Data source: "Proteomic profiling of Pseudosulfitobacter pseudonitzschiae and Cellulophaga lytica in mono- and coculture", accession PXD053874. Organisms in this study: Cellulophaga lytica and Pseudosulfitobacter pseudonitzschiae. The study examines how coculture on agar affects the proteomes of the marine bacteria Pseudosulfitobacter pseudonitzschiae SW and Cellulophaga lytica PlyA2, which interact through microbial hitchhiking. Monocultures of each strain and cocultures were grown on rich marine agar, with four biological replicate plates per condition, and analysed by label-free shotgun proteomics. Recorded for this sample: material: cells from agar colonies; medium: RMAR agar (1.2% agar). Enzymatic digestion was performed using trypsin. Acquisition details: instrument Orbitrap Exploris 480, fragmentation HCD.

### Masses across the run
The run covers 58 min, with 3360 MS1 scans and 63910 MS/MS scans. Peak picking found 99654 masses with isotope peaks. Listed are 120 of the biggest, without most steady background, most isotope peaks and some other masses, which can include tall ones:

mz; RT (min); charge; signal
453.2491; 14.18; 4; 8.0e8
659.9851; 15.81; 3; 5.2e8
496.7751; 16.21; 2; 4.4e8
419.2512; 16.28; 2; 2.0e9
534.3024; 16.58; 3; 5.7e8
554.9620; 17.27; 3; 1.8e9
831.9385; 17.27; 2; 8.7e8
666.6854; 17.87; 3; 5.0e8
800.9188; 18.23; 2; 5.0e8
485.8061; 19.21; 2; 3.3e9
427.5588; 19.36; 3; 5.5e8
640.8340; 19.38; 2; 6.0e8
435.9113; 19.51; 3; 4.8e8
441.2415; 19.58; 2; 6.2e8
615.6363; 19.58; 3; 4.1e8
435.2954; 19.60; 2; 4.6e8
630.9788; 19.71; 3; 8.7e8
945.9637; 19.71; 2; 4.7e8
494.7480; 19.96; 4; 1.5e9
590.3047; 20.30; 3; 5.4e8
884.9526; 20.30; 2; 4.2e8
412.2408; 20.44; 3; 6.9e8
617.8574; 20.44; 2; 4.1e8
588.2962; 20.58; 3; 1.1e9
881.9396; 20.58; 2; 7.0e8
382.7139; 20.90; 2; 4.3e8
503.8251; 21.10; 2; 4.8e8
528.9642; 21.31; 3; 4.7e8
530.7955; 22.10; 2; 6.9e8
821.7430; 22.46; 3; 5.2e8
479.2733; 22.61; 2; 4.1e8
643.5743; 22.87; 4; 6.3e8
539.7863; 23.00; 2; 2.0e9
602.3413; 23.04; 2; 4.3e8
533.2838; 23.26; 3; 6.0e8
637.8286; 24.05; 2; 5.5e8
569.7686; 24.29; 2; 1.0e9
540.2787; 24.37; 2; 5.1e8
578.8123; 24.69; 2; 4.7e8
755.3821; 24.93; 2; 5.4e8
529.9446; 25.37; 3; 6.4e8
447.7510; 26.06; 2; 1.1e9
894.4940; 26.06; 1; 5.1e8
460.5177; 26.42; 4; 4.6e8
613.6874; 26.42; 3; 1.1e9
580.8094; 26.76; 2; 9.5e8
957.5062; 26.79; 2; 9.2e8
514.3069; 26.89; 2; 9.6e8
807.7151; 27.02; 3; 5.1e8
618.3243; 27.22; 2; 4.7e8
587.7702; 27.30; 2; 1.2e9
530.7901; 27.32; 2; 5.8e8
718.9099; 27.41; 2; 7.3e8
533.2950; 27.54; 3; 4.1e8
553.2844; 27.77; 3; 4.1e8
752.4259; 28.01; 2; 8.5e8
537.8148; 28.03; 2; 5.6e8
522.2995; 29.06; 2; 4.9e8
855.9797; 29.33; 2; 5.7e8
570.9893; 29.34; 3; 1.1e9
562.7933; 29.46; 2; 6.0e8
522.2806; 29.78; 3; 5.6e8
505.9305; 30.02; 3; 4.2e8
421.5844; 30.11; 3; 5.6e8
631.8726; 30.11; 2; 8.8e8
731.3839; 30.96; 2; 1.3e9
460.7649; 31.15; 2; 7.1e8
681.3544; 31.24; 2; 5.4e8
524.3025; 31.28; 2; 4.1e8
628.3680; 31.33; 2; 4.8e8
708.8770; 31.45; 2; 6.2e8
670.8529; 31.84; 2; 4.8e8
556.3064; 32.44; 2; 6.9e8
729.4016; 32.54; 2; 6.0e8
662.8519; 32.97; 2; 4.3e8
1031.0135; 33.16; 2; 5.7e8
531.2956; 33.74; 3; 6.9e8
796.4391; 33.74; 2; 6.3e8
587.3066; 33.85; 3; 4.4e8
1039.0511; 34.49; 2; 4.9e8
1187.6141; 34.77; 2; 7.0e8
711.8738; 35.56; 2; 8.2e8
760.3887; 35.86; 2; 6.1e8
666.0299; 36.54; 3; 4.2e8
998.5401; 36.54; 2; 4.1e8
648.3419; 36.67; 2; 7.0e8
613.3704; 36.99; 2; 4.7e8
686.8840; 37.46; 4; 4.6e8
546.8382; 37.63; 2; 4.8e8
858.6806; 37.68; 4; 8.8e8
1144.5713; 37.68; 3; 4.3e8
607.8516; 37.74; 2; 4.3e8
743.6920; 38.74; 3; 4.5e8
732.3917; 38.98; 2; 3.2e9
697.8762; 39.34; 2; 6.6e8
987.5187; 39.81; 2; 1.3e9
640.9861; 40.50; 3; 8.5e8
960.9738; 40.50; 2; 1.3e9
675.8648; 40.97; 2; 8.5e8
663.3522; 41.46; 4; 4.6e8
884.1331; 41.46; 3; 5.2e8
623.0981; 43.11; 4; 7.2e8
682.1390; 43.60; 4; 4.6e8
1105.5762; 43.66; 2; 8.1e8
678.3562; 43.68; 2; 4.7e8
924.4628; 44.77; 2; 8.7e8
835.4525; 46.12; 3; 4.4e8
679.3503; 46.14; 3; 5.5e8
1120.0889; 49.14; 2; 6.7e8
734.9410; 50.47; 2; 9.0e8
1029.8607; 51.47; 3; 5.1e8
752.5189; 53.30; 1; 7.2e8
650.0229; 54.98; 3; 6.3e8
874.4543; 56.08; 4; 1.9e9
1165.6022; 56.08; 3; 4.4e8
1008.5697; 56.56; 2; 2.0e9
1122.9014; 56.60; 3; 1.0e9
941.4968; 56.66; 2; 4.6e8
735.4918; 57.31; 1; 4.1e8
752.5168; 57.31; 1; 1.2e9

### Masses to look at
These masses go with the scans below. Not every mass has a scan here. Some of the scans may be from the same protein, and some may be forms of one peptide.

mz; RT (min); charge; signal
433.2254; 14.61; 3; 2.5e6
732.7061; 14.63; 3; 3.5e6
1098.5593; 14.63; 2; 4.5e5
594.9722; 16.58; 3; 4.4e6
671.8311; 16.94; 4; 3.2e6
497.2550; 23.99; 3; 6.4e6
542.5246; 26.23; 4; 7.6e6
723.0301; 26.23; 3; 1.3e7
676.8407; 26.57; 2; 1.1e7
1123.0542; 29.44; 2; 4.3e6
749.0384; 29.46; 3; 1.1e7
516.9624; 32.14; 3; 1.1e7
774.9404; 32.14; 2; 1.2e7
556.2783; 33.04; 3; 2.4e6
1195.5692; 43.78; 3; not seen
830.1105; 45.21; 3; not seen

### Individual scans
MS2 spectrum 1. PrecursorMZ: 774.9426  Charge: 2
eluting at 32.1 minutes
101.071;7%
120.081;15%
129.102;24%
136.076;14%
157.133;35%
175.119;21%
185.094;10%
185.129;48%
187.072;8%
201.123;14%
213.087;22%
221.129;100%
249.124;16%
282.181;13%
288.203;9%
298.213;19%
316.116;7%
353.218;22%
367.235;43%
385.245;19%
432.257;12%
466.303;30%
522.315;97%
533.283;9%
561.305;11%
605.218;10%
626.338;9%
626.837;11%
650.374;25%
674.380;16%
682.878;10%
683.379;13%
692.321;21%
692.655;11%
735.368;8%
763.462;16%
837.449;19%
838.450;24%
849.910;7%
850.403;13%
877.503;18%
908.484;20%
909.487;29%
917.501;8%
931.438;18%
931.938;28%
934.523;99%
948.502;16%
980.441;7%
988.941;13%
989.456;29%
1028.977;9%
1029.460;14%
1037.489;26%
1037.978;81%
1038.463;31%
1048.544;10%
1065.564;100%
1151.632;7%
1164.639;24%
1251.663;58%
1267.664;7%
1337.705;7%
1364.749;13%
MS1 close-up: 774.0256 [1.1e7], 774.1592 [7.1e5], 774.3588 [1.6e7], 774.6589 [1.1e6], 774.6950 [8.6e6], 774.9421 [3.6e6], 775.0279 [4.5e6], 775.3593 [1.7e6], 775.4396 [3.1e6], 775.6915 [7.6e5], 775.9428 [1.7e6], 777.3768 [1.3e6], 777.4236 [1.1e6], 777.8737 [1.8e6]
Assigned peaks: 175.119 = y1, 288.203 = y2, 522.315 = y4, 650.374 = y5, 763.462 = y6, 877.503 = y7, 934.523 = y8, 1065.564 = y9, 533.283 = y9^2, 1164.639 = y10, 1251.663 = y11, 626.338 = y11^2, 1364.749 = y12, 682.878 = y12^2, 185.129 = b2, 298.213 = b3, 385.245 = b4, 917.501 = y8-17, 1048.544 = y9-17, 367.235 = b4-18, 466.303 = b5-18, 157.133 = a2, 201.123 = internal IS, 101.071 = immonium Q, 626.837 = y11^2 iso1, 683.379 = y12^2 iso1
Possible sequences:
* AIISVMGNLQPHLR (prob. 99%)
Source protein: Methionyl-tRNA formyltransferase (Celly_3175, F0REH7)
Likely co-fragmented peptide: TFPDYNDMADNKAYLESVAR/3 at m/z 774.02, with 249.124 = b2, 432.257 = y4, 674.380 = y6, 837.449 = y7, 908.484 = y8

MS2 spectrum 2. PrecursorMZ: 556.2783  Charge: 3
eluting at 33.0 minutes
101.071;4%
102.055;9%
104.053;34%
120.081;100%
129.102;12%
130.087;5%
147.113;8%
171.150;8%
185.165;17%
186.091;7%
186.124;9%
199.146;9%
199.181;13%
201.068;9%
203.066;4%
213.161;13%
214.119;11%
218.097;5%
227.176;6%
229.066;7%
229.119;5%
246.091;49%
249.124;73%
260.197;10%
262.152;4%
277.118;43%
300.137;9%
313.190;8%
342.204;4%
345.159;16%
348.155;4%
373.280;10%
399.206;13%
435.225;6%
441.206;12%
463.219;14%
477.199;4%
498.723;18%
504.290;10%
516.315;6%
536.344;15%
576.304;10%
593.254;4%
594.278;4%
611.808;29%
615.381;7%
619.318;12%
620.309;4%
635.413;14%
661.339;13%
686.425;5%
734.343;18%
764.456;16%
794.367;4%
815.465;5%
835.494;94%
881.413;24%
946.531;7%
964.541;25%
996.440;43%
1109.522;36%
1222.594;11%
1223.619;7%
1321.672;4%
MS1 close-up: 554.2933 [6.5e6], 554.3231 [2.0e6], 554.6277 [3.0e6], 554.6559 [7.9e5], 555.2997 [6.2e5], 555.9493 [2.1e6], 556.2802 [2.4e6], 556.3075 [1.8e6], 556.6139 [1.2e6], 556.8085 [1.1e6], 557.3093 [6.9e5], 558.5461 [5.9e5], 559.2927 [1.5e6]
Assigned peaks: 147.113 = y1, 260.197 = y2, 516.315 = y5, 615.381 = y6, 686.425 = y7, 815.465 = y8, 203.066 = b2, 593.254 = b5, 129.102 = y1-18, 130.087 = y1-17, 101.071 = immonium Q, 102.055 = immonium E, 104.053 = immonium M, 120.081 = immonium F
Possible sequences:
* SDDKFMQEAVNAALK (prob. 95%)
Source protein: Guanine deaminase (Celly_2898, F0RC51)
Likely co-fragmented peptide: MNVVILDFDDNKSR/3 at m/z 555.95, with 246.091 = b2, 262.152 = y2, 345.159 = b3, 504.290 = y4, 619.318 = y5, 734.343 = y6, 881.413 = y7, 996.440 = y8, 1109.522 = y9, 1321.672 = y11

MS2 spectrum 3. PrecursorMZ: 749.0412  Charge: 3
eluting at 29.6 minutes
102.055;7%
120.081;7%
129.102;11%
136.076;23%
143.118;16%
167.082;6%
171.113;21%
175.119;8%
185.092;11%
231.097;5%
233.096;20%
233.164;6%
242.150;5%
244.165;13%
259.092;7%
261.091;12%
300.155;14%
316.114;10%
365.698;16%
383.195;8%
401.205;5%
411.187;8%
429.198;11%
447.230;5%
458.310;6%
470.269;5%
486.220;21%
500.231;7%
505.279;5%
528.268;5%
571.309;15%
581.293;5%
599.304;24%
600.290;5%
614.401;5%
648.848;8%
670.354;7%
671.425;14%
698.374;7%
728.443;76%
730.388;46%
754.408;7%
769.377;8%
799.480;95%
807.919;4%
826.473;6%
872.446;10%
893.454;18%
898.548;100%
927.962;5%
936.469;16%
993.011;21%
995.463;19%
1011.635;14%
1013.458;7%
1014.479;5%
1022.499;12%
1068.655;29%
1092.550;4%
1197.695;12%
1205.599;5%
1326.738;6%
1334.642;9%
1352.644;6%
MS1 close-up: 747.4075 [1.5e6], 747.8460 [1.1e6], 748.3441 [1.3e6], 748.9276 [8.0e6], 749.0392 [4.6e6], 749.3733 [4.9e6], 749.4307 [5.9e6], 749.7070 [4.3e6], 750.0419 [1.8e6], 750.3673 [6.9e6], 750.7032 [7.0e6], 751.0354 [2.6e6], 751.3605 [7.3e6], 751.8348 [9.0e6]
Assigned peaks: 244.165 = y2, 505.279 = y4, 730.388 = y6, 365.698 = y6^2, 893.454 = y7, 447.230 = y7^2, 1022.499 = y8, 807.919 = y13^2, 872.446 = y14^2, 936.469 = y15^2, 993.011 = y16^2, 261.091 = b2, 1352.644 = b11, 129.102 = y1-18, 927.962 = y15-17^2, 995.463 = b8-18, 1205.599 = b10-18, 1334.642 = b11-18, 102.055 = a1, 233.096 = a2, 120.081 = immonium F, 136.076 = immonium Y
Possible sequences:
* EMLQERPEPLEYPQNFPK (prob. 99%)
Source protein: Methionyl-tRNA formyltransferase (Celly_3175, F0REH7)

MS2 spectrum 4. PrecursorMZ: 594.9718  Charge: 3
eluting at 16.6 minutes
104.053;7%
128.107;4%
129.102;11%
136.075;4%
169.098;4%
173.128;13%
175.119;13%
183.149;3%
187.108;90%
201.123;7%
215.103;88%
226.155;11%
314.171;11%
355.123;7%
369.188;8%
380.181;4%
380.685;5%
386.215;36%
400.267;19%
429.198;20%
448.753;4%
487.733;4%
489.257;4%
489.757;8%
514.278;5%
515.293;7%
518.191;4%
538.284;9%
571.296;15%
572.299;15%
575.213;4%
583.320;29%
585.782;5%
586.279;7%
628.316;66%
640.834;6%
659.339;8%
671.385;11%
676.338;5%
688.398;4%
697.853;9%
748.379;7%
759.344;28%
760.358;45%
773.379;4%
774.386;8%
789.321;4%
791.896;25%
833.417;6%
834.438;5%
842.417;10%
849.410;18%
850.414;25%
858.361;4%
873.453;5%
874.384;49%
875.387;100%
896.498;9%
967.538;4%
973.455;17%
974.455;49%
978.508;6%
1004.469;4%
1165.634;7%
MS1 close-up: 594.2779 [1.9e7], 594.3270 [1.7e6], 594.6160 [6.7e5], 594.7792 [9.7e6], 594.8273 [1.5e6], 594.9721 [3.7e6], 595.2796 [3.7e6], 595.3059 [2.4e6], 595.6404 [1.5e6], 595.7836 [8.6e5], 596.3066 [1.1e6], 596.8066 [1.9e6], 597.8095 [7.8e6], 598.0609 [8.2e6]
Assigned peaks: 175.119 = y1, 688.398 = y6, 896.498 = y8, 448.753 = y8^2, 967.538 = y9, 1165.634 = y11, 583.320 = y11^2, 640.834 = y12^2, 697.853 = y13^2, 748.379 = y14^2, 791.896 = y15^2, 842.417 = y16^2, 201.123 = b2, 833.417 = y16-18^2, 173.128 = a2
Possible sequences:
* VTSTNDPTAHAEVTAIR (prob. 99%)
Source protein: Guanine deaminase (Celly_2898, F0RC51)
Likely co-fragmented peptide: DVVDMGGQPNR/2 at m/z 594.28, with 215.103 = b2, 314.171 = b3, 386.215 = y3, 429.198 = b4, 571.296 = y5, 628.316 = y6, 874.384 = y8, 973.455 = y9

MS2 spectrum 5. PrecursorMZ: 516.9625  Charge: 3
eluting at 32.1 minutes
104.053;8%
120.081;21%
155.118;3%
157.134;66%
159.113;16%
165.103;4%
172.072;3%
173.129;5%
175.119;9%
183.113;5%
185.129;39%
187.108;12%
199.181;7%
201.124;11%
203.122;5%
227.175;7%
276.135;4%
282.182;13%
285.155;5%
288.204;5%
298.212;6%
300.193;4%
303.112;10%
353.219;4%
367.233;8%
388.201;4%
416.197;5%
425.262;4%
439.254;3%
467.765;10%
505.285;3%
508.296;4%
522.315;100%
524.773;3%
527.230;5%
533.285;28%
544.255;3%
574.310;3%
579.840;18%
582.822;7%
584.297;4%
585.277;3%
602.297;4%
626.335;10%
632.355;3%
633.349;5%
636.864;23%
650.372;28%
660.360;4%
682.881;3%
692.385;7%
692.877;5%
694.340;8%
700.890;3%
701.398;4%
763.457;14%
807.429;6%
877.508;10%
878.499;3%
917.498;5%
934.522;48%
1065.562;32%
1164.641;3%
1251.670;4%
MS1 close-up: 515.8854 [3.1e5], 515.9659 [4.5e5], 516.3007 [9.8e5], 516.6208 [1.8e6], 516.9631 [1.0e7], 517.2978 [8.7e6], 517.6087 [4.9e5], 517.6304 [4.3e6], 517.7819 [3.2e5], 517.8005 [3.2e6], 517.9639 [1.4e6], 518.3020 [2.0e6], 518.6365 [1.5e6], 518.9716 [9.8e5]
The same neutral mass as scan 1, in a different charge state and at about the same time. Recurring here: scan 1's y7, y8, y9, y9^2, y10, y11, y11^2 and y12^2.
Assigned peaks: 175.119 = y1, 288.204 = y2, 425.262 = y3, 522.315 = y4, 650.372 = y5, 763.457 = y6, 877.508 = y7, 439.254 = y7^2, 934.522 = y8, 467.765 = y8^2, 1065.562 = y9, 533.285 = y9^2, 1164.641 = y10, 582.822 = y10^2, 1251.670 = y11, 626.335 = y11^2, 682.881 = y12^2, 185.129 = b2, 298.212 = b3, 505.285 = y4-17, 633.349 = y5-17, 917.498 = y8-17, 524.773 = y9-17^2, 574.310 = y10-17^2, 367.233 = b4-18, 157.134 = a2, 159.113 = internal SV-28, 172.072 = internal GN, 173.129 = internal IS-28, 183.113 = internal IS-18, 187.108 = internal SV, 199.181 = internal II-28, 201.124 = internal IS, 227.175 = internal II, 282.182 = internal ISV-18, 285.155 = internal GNL, 300.193 = internal ISV, 303.112 = internal MGN, 416.197 = internal MGNL, 104.053 = immonium M
Possible sequences:
* AIISVMGNLQPHLR (prob. 99%)
Source protein: Methionyl-tRNA formyltransferase (Celly_3175, F0REH7)

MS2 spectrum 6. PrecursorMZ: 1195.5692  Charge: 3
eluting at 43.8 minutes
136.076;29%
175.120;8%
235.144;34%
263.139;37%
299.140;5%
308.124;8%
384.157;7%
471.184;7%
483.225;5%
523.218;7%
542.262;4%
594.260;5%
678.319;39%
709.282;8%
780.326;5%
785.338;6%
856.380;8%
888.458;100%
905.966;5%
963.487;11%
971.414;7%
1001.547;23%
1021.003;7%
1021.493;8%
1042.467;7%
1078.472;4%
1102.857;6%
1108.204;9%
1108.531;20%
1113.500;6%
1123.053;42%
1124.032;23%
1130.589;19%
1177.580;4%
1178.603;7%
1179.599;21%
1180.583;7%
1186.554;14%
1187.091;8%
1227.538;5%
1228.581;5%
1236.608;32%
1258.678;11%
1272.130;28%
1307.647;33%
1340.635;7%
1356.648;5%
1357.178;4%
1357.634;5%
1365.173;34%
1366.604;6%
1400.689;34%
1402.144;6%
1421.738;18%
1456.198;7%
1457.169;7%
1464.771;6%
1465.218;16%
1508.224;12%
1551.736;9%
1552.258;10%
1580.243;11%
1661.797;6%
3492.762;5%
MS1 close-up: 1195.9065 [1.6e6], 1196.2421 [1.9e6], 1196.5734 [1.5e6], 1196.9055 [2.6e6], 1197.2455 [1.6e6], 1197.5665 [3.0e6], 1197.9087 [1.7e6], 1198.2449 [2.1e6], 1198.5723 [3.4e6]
Assigned peaks: 175.120 = y1, 678.319 = y5, 888.458 = y7, 1001.547 = y8, 1130.589 = y9, 1258.678 = y10, 1421.738 = y11, 905.966 = y14^2, 963.487 = y15^2, 1021.003 = y16^2, 1123.053 = y18^2, 1179.599 = y19^2, 1236.608 = y20^2, 1272.130 = y21^2, 1307.647 = y22^2, 1365.173 = y23^2, 1400.689 = y24^2, 1508.224 = y26^2, 1551.736 = y27^2, 1580.243 = y28^2, 1661.797 = y29^2, 263.139 = b2, 483.225 = b4, 785.338 = b7, 856.380 = b8, 971.414 = b9, 1042.467 = b10, 1113.500 = b11, 1227.538 = b12, 1340.635 = b13, 1356.648 = y23-17^2, 1456.198 = y25-17^2, 235.144 = a2, 308.124 = internal YGS, 384.157 = internal YYG, 136.076 = immonium Y
Possible sequences:
* VYYGSSQADAANIGFDDEFIYKEIPLPYNER (prob. 99%)
Source protein: Guanine deaminase (Celly_2898, F0RC51)

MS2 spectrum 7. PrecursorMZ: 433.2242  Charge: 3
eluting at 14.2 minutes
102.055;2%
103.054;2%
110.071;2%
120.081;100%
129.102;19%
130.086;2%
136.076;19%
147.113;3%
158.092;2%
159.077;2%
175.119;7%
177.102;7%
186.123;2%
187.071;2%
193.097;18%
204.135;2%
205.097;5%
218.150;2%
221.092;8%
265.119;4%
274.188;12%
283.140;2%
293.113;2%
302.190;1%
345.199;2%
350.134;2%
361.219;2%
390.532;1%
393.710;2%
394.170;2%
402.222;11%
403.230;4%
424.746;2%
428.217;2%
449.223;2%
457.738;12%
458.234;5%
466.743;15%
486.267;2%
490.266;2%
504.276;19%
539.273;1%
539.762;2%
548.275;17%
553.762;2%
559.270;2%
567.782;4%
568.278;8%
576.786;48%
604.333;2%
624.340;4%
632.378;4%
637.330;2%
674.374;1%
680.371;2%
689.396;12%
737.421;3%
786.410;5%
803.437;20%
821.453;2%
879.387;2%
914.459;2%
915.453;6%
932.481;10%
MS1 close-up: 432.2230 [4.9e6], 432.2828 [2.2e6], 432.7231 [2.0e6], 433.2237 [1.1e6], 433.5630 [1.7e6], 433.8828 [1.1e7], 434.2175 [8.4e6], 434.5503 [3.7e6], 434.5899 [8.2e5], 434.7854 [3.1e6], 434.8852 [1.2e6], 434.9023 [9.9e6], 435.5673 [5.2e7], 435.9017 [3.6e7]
Assigned peaks: none
Possible sequences: not identified
A peptide near this m/z would explain some peaks: FGYENGKTEVR/3 at m/z 433.88, with 175.119 = y1, 205.097 = b2, 274.188 = y2, 403.230 = y3, 504.276 = y4, 689.396 = y6, 803.437 = y7, 932.481 = y8

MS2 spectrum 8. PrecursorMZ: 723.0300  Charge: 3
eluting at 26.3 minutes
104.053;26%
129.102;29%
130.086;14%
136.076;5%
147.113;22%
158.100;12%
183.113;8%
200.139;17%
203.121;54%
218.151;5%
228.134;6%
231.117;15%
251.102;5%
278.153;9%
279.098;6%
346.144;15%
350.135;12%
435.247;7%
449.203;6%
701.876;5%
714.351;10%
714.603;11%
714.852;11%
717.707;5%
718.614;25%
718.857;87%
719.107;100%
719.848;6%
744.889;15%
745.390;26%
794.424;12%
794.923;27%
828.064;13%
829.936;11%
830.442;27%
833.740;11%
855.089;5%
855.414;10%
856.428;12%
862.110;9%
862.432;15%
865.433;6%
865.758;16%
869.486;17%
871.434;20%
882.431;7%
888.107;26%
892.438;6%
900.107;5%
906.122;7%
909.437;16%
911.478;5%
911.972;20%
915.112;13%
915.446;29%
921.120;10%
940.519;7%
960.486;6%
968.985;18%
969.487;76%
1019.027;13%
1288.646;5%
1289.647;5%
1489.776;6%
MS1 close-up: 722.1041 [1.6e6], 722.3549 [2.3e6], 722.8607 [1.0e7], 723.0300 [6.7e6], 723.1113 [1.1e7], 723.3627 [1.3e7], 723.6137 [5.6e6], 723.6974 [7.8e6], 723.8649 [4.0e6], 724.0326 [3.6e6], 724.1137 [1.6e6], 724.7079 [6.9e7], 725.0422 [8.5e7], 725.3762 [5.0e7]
Assigned peaks: 147.113 = y1, 218.151 = y2, 1288.646 = y11, 744.889 = y13^2, 794.424 = y14^2, 829.936 = y15^2, 911.478 = y16^2, 968.985 = y17^2, 231.117 = b2, 346.144 = b3, 129.102 = y1-18, 130.086 = y1-17, 200.139 = y2-18, 960.486 = y17-17^2, 203.121 = a2, 350.135 = internal DYA, 449.203 = internal VDYA, 104.053 = immonium M, 136.076 = immonium Y, 745.390 = y13^2 iso1, 1289.647 = y11 iso1
Possible sequences:
* MVDYAVSIEDAEERNKVAK (prob. 90%)
Source protein: Methionyl-tRNA formyltransferase (Celly_3175, F0REH7)

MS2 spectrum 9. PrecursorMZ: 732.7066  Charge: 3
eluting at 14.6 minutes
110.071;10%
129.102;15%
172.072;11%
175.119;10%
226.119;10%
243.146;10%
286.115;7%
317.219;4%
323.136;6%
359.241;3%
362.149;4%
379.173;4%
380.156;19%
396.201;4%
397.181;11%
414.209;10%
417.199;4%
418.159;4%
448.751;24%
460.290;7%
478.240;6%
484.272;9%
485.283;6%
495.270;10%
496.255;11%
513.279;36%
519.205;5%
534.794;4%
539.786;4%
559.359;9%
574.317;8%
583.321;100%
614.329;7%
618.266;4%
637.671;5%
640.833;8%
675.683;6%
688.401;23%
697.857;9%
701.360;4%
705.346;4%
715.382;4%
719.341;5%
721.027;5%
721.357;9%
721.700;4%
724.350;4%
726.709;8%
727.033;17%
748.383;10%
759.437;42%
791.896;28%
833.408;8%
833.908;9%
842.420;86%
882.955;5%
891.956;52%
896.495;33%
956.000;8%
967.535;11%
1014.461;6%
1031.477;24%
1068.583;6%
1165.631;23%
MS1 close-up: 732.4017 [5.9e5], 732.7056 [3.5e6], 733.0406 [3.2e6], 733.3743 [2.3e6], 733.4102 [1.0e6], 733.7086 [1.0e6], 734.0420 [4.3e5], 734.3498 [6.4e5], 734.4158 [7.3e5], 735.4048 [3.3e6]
Relative to scan 4, this peptide measures about 413.20 Da heavier. Shared peaks include scan 4's y9, y11, y11^2, y12^2, y13^2, y14^2, y15^2 and y16^2. Shifted by that mass: scan 4's b2 to 614.329 (b6 here).
Assigned peaks: 175.119 = y1, 359.241 = y3, 460.290 = y4, 559.359 = y5, 688.401 = y6, 759.437 = y7, 896.495 = y8, 448.751 = y8^2, 967.535 = y9, 484.272 = y9^2, 1068.583 = y10, 534.794 = y10^2, 1165.631 = y11, 583.321 = y11^2, 640.833 = y12^2, 697.857 = y13^2, 748.383 = y14^2, 791.896 = y15^2, 842.420 = y16^2, 891.956 = y17^2, 956.000 = y18^2, 637.671 = y18^3, 675.683 = y19^3, 172.072 = b2, 286.115 = b3, 414.209 = b4, 513.279 = b5, 614.329 = b6, 701.360 = b7, 1031.477 = b10, 719.341 = b14^2, 574.317 = y11-18^2, 833.408 = y16-18^2, 833.908 = y16-17^2, 882.955 = y17-18^2, 396.201 = b4-18, 397.181 = b4-17, 495.270 = b5-18, 496.255 = b5-17, 485.283 = a5, 726.709 = parent-18^3, 727.033 = parent-17^3, 243.146 = internal NK, 418.159 = internal STND, 478.240 = internal PTAHA, 110.071 = immonium H
Possible sequences:
* GNNKVTSTNDPTAHAEVTAIR (prob. 99%)
Source protein: Guanine deaminase (Celly_2898, F0RC51)

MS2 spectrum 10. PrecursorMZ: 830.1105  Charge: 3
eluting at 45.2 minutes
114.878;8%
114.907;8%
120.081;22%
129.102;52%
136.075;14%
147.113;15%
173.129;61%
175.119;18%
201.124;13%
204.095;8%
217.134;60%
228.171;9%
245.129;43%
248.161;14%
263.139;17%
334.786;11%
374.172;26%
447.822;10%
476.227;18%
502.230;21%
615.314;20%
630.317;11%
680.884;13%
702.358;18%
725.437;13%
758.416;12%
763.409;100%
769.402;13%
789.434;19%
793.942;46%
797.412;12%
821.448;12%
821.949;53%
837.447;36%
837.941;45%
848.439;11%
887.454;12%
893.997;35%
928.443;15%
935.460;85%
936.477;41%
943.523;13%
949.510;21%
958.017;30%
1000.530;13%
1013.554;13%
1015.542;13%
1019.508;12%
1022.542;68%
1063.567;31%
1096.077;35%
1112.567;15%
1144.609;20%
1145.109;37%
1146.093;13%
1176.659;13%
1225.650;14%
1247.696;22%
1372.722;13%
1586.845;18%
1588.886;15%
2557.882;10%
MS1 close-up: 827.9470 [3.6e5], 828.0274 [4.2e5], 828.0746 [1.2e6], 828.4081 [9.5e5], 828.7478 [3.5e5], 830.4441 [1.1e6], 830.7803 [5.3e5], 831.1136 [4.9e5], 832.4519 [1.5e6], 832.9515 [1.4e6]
Assigned peaks: 147.113 = y1, 248.161 = y2, 935.460 = y7, 1063.567 = y8, 1176.659 = y9, 1247.696 = y10, 680.884 = y11^2, 1586.845 = y13, 793.942 = y13^2, 837.447 = y14^2, 893.997 = y15^2, 958.017 = y16^2, 1022.542 = y17^2, 1096.077 = y18^2, 1144.609 = y19^2, 763.409 = y19^3, 201.124 = b2, 702.358 = b6, 129.102 = y1-18, 949.510 = y16-17^2, 1013.554 = y17-18^2, 797.412 = b7-18, 1112.567 = b19-17^2, 173.129 = a2, 217.134 = internal PF-28, 245.129 = internal PF, 374.172 = internal PFE, 502.230 = internal PFEQ, 615.314 = internal PFEQL, 120.081 = immonium F, 837.941 = y14^2 iso1, 1145.109 = y19^2 iso1
Possible sequences:
* SIPFEQLSPEIAIKPFQEWTK (prob. 99%)
Source protein: Guanine deaminase (Celly_2898, F0RC51)

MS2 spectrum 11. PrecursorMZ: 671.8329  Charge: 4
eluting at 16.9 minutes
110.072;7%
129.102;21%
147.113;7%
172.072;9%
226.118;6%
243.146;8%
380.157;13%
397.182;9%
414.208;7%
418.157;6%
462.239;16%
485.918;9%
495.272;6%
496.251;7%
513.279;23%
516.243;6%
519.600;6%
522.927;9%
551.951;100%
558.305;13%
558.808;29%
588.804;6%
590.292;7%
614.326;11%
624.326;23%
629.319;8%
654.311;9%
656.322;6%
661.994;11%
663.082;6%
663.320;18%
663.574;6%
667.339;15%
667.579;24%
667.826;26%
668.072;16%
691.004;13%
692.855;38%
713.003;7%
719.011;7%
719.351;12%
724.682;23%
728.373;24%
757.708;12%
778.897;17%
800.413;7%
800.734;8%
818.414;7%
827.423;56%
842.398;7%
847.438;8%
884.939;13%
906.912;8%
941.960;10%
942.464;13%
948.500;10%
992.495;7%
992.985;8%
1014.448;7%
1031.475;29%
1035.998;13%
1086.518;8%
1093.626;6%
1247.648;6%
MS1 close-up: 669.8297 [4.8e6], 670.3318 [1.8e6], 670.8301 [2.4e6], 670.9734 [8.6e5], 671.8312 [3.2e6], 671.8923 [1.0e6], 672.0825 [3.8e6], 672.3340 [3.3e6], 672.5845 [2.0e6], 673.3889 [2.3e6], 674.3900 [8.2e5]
Compared with scan 9, this peptide measures about 488.20 Da heavier. Recurring here: scan 9's b2, b4, b5, b6 and b10. Moved by the same mass, divided by the ion's charge: scan 9's y1 to 663.320 (y5 here), y3 to 847.438 (y7 here), y4 to 948.500 (y8 here), y7 to 1247.648 (y11 here), y8^2 to 692.855 (y12^2 here).
Assigned peaks: 147.113 = y1, 663.320 = y5, 847.438 = y7, 948.500 = y8, 588.804 = y10^2, 1247.648 = y11, 624.326 = y11^2, 692.855 = y12^2, 462.239 = y12^3, 728.373 = y13^2, 485.918 = y13^3, 778.897 = y14^2, 519.600 = y14^3, 827.423 = y15^2, 551.951 = y15^3, 884.939 = y16^2, 590.292 = y16^3, 941.960 = y17^2, 992.495 = y18^2, 661.994 = y18^3, 1035.998 = y19^2, 691.004 = y19^3, 1086.518 = y20^2, 724.682 = y20^3, 757.708 = y21^3, 800.413 = y22^3, 172.072 = b2, 414.208 = b4, 513.279 = b5, 614.326 = b6, 1031.475 = b10, 516.243 = b10^2, 129.102 = y1-18, 818.414 = y15-18^2, 397.182 = b4-17, 495.272 = b5-18, 496.251 = b5-17, 1014.448 = b10-17, 667.339 = parent-18^4, 667.579 = parent-17^4, 243.146 = internal NK, 418.157 = internal STND, 110.072 = immonium H, 667.826 = parent-17^4 iso1, 668.072 = parent-17^4 iso2, 942.464 = y17^2 iso1
Possible sequences:
* GNNKVTSTNDPTAHAEVTAIRDAC[+71.0371]K (prob. 90%)
Source protein: Guanine deaminase (Celly_2898, F0RC51)

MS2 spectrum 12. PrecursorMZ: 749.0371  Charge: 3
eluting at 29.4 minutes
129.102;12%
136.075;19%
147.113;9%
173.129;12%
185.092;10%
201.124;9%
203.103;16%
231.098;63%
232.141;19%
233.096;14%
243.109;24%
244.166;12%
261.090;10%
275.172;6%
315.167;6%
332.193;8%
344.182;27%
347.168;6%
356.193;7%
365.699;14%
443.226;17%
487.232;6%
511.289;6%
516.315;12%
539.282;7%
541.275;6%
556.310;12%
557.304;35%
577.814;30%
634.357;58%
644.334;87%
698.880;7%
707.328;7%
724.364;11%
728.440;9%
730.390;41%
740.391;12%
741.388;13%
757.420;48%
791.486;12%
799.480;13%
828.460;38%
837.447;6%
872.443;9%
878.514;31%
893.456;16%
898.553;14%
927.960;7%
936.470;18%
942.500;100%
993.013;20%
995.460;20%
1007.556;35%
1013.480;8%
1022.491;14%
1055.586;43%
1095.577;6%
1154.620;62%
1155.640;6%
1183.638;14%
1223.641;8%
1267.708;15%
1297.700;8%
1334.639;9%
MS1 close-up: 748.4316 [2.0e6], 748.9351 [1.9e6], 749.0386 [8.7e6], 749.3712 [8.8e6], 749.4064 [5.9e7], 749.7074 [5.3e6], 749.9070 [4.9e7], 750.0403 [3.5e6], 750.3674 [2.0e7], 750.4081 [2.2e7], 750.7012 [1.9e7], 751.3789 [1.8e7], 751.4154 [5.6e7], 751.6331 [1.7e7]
The same precursor as scan 3 and at about the same time. Recurring here: that scan's y2, y6, y6^2, y7, y8, y14^2, y15^2 and y16^2.
Assigned peaks: 147.113 = y1, 244.166 = y2, 730.390 = y6, 365.699 = y6^2, 893.456 = y7, 1022.491 = y8, 872.443 = y14^2, 936.470 = y15^2, 993.013 = y16^2, 261.090 = b2, 1013.480 = b8, 129.102 = y1-18, 927.960 = y15-17^2, 995.460 = b8-18, 1334.639 = b11-18, 233.096 = a2, 136.075 = immonium Y
Possible sequences:
* EMLQERPEPLEYPQNFPK (prob. 99%)
Source protein: Methionyl-tRNA formyltransferase (Celly_3175, F0REH7)
Likely co-fragmented peptide: SLNQLNAISPIDGR/2 at m/z 749.41, with 201.124 = b2, 232.141 = y2, 315.167 = b3, 347.168 = y3, 443.226 = b4, 556.310 = b5, 557.304 = y5, 644.334 = y6, 741.388 = b7, 757.420 = y7, 828.460 = y8, 942.500 = y9, 1055.586 = y10, 1183.638 = y11

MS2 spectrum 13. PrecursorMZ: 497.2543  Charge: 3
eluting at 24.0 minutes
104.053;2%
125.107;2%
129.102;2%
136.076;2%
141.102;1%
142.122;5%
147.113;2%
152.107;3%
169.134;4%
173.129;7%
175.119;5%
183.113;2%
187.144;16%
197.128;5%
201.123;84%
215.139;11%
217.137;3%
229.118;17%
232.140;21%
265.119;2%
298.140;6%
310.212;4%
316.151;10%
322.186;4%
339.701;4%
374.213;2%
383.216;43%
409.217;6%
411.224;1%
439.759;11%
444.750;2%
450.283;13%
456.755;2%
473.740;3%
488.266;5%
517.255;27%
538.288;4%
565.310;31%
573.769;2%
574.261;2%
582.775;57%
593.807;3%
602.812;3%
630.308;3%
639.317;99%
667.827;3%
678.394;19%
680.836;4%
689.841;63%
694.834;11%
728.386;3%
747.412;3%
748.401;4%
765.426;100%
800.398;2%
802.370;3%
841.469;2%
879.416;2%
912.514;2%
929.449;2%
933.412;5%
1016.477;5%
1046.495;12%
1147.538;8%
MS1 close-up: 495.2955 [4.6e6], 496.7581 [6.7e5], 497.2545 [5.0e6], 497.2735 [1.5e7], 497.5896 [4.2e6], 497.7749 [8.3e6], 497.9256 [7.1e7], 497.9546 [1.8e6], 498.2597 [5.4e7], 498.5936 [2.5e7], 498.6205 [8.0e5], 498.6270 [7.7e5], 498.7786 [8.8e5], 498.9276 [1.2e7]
Assigned peaks: 147.113 = y1, 728.386 = y6, 841.469 = y7, 912.514 = y8, 456.755 = y8^2, 538.288 = y9^2, 602.812 = y10^2, 129.102 = y1-18, 593.807 = y10-18^2, 929.449 = b9-18, 104.053 = immonium M, 136.076 = immonium Y
Possible sequences:
* DGLEYAIANHMKK (prob. 90%)
Source protein: Methionyl-tRNA formyltransferase (Celly_3175, F0REH7)
Likely co-fragmented peptide: DISIDKFR/2 at m/z 497.27, with 175.119 = y1, 229.118 = b2, 316.151 = b3, 322.186 = y2, 450.283 = y3, 565.310 = y4, 678.394 = y5, 765.426 = y6

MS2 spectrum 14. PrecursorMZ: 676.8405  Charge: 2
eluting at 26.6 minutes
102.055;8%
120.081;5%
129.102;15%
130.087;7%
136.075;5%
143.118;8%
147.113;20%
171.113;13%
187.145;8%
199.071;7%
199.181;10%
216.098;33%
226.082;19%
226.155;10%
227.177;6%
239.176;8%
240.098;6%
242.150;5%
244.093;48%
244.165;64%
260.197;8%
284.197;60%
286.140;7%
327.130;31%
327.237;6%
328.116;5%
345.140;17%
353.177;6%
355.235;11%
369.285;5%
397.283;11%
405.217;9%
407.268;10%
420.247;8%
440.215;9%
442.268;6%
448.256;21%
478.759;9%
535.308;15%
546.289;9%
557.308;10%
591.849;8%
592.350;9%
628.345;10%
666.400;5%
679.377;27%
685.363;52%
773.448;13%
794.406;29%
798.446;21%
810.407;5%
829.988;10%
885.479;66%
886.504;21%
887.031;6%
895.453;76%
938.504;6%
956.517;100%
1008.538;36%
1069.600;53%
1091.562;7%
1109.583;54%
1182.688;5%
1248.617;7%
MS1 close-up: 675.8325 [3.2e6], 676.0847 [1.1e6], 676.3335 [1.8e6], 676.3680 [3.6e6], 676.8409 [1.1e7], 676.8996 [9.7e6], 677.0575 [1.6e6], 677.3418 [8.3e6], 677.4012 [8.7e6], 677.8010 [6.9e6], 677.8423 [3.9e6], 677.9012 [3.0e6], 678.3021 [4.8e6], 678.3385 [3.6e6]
Assigned peaks: 147.113 = y1, 260.197 = y2, 407.268 = y3, 592.350 = y5, 679.377 = y6, 794.406 = y7, 895.453 = y8, 1008.538 = y9, 1109.583 = y10, 244.093 = b2, 345.140 = b3, 129.102 = y1-18, 130.087 = y1-17, 546.289 = y10-18^2, 226.082 = b2-18, 327.130 = b3-18, 328.116 = b3-17, 440.215 = b4-18, 216.098 = a2, 102.055 = immonium E, 120.081 = immonium F
Possible sequences:
* NETLTDSGQFLK (prob. 99%)
Source protein: Methionyl-tRNA formyltransferase (Celly_3175, F0REH7)
Likely co-fragmented peptide: GLIIASIGAHSSVK/2 at m/z 676.90, with 171.113 = b2, 284.197 = b3, 397.283 = b4, 420.247 = y4, 557.308 = y5, 628.345 = y6, 685.363 = y7, 798.446 = y8, 885.479 = y9, 956.517 = y10, 1069.600 = y11, 1182.688 = y12

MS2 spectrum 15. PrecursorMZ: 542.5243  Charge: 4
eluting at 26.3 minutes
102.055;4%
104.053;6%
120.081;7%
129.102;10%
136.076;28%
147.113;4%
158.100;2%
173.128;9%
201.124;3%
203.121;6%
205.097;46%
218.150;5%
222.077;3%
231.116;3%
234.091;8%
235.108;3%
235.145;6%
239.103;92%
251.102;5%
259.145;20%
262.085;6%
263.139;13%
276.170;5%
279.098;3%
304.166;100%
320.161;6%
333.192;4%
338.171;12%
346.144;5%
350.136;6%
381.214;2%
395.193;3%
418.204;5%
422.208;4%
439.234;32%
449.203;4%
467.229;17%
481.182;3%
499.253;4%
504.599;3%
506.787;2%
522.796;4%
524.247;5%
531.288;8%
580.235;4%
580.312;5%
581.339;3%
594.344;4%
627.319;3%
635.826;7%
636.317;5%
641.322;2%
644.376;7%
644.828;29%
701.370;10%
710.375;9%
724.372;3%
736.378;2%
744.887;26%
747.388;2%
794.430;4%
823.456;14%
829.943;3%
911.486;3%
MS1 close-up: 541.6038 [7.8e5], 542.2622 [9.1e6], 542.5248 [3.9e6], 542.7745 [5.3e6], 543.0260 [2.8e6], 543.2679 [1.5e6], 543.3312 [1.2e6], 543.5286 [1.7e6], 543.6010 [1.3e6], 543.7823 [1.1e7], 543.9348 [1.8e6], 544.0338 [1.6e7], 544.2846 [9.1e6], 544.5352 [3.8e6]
The same neutral mass as scan 8, in a different charge state and at about the same time. Shared peaks include scan 8's b2, b3, y1, y2, y13^2, y14^2, y15^2 and y16^2.
Assigned peaks: 147.113 = y1, 218.150 = y2, 522.796 = y9^2, 580.312 = y10^2, 644.828 = y11^2, 701.370 = y12^2, 744.887 = y13^2, 794.430 = y14^2, 829.943 = y15^2, 911.486 = y16^2, 231.116 = b2, 346.144 = b3, 580.235 = b5, 129.102 = y1-18, 201.124 = y2-17, 635.826 = y11-18^2, 636.317 = y11-17^2, 736.378 = y13-17^2, 203.121 = a2, 350.136 = internal DYA, 449.203 = internal VDYA, 102.055 = immonium E, 104.053 = immonium M, 136.076 = immonium Y
Possible sequences:
* MVDYAVSIEDAEERNKVAK (prob. 99%)
Source protein: Methionyl-tRNA formyltransferase (Celly_3175, F0REH7)

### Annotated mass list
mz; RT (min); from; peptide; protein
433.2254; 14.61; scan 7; unknown; -
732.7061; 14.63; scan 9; GNNKVTSTNDPTAHAEVTAIR; Guanine deaminase (F0RC51)
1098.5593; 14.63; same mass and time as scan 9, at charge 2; GNNKVTSTNDPTAHAEVTAIR; Guanine deaminase (F0RC51)
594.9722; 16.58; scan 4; VTSTNDPTAHAEVTAIR; Guanine deaminase (F0RC51)
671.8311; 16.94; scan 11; GNNKVTSTNDPTAHAEVTAIRDAC[+71.0371]K; Guanine deaminase (F0RC51)
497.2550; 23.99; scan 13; DGLEYAIANHMKK; Methionyl-tRNA formyltransferase (F0REH7)
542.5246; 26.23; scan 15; MVDYAVSIEDAEERNKVAK; Methionyl-tRNA formyltransferase (F0REH7)
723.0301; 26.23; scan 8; MVDYAVSIEDAEERNKVAK; Methionyl-tRNA formyltransferase (F0REH7)
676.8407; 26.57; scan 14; NETLTDSGQFLK; Methionyl-tRNA formyltransferase (F0REH7)
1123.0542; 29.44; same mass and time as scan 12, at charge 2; EMLQERPEPLEYPQNFPK; Methionyl-tRNA formyltransferase (F0REH7)
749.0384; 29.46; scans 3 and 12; EMLQERPEPLEYPQNFPK; Methionyl-tRNA formyltransferase (F0REH7)
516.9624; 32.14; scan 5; AIISVMGNLQPHLR; Methionyl-tRNA formyltransferase (F0REH7)
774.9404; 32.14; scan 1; AIISVMGNLQPHLR; Methionyl-tRNA formyltransferase (F0REH7)
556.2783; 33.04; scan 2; SDDKFMQEAVNAALK; Guanine deaminase (F0RC51)
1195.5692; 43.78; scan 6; VYYGSSQADAANIGFDDEFIYKEIPLPYNER; Guanine deaminase (F0RC51)
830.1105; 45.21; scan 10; SIPFEQLSPEIAIKPFQEWTK; Guanine deaminase (F0RC51)

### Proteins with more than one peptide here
- Scans 1, 3, 5, 8, 12, 13, 14 and 15: 5 peptides of Methionyl-tRNA formyltransferase (Celly_3175, F0REH7). These scans cover residues 28-60, 93-110, 135-147 and 180-191 of its 219 residues.
- Scans 2, 4, 6, 9, 10 and 11: 6 peptides of Guanine deaminase (Celly_2898, F0RC51). These scans cover residues 2-16, 40-64 and 98-149 of its 156 residues.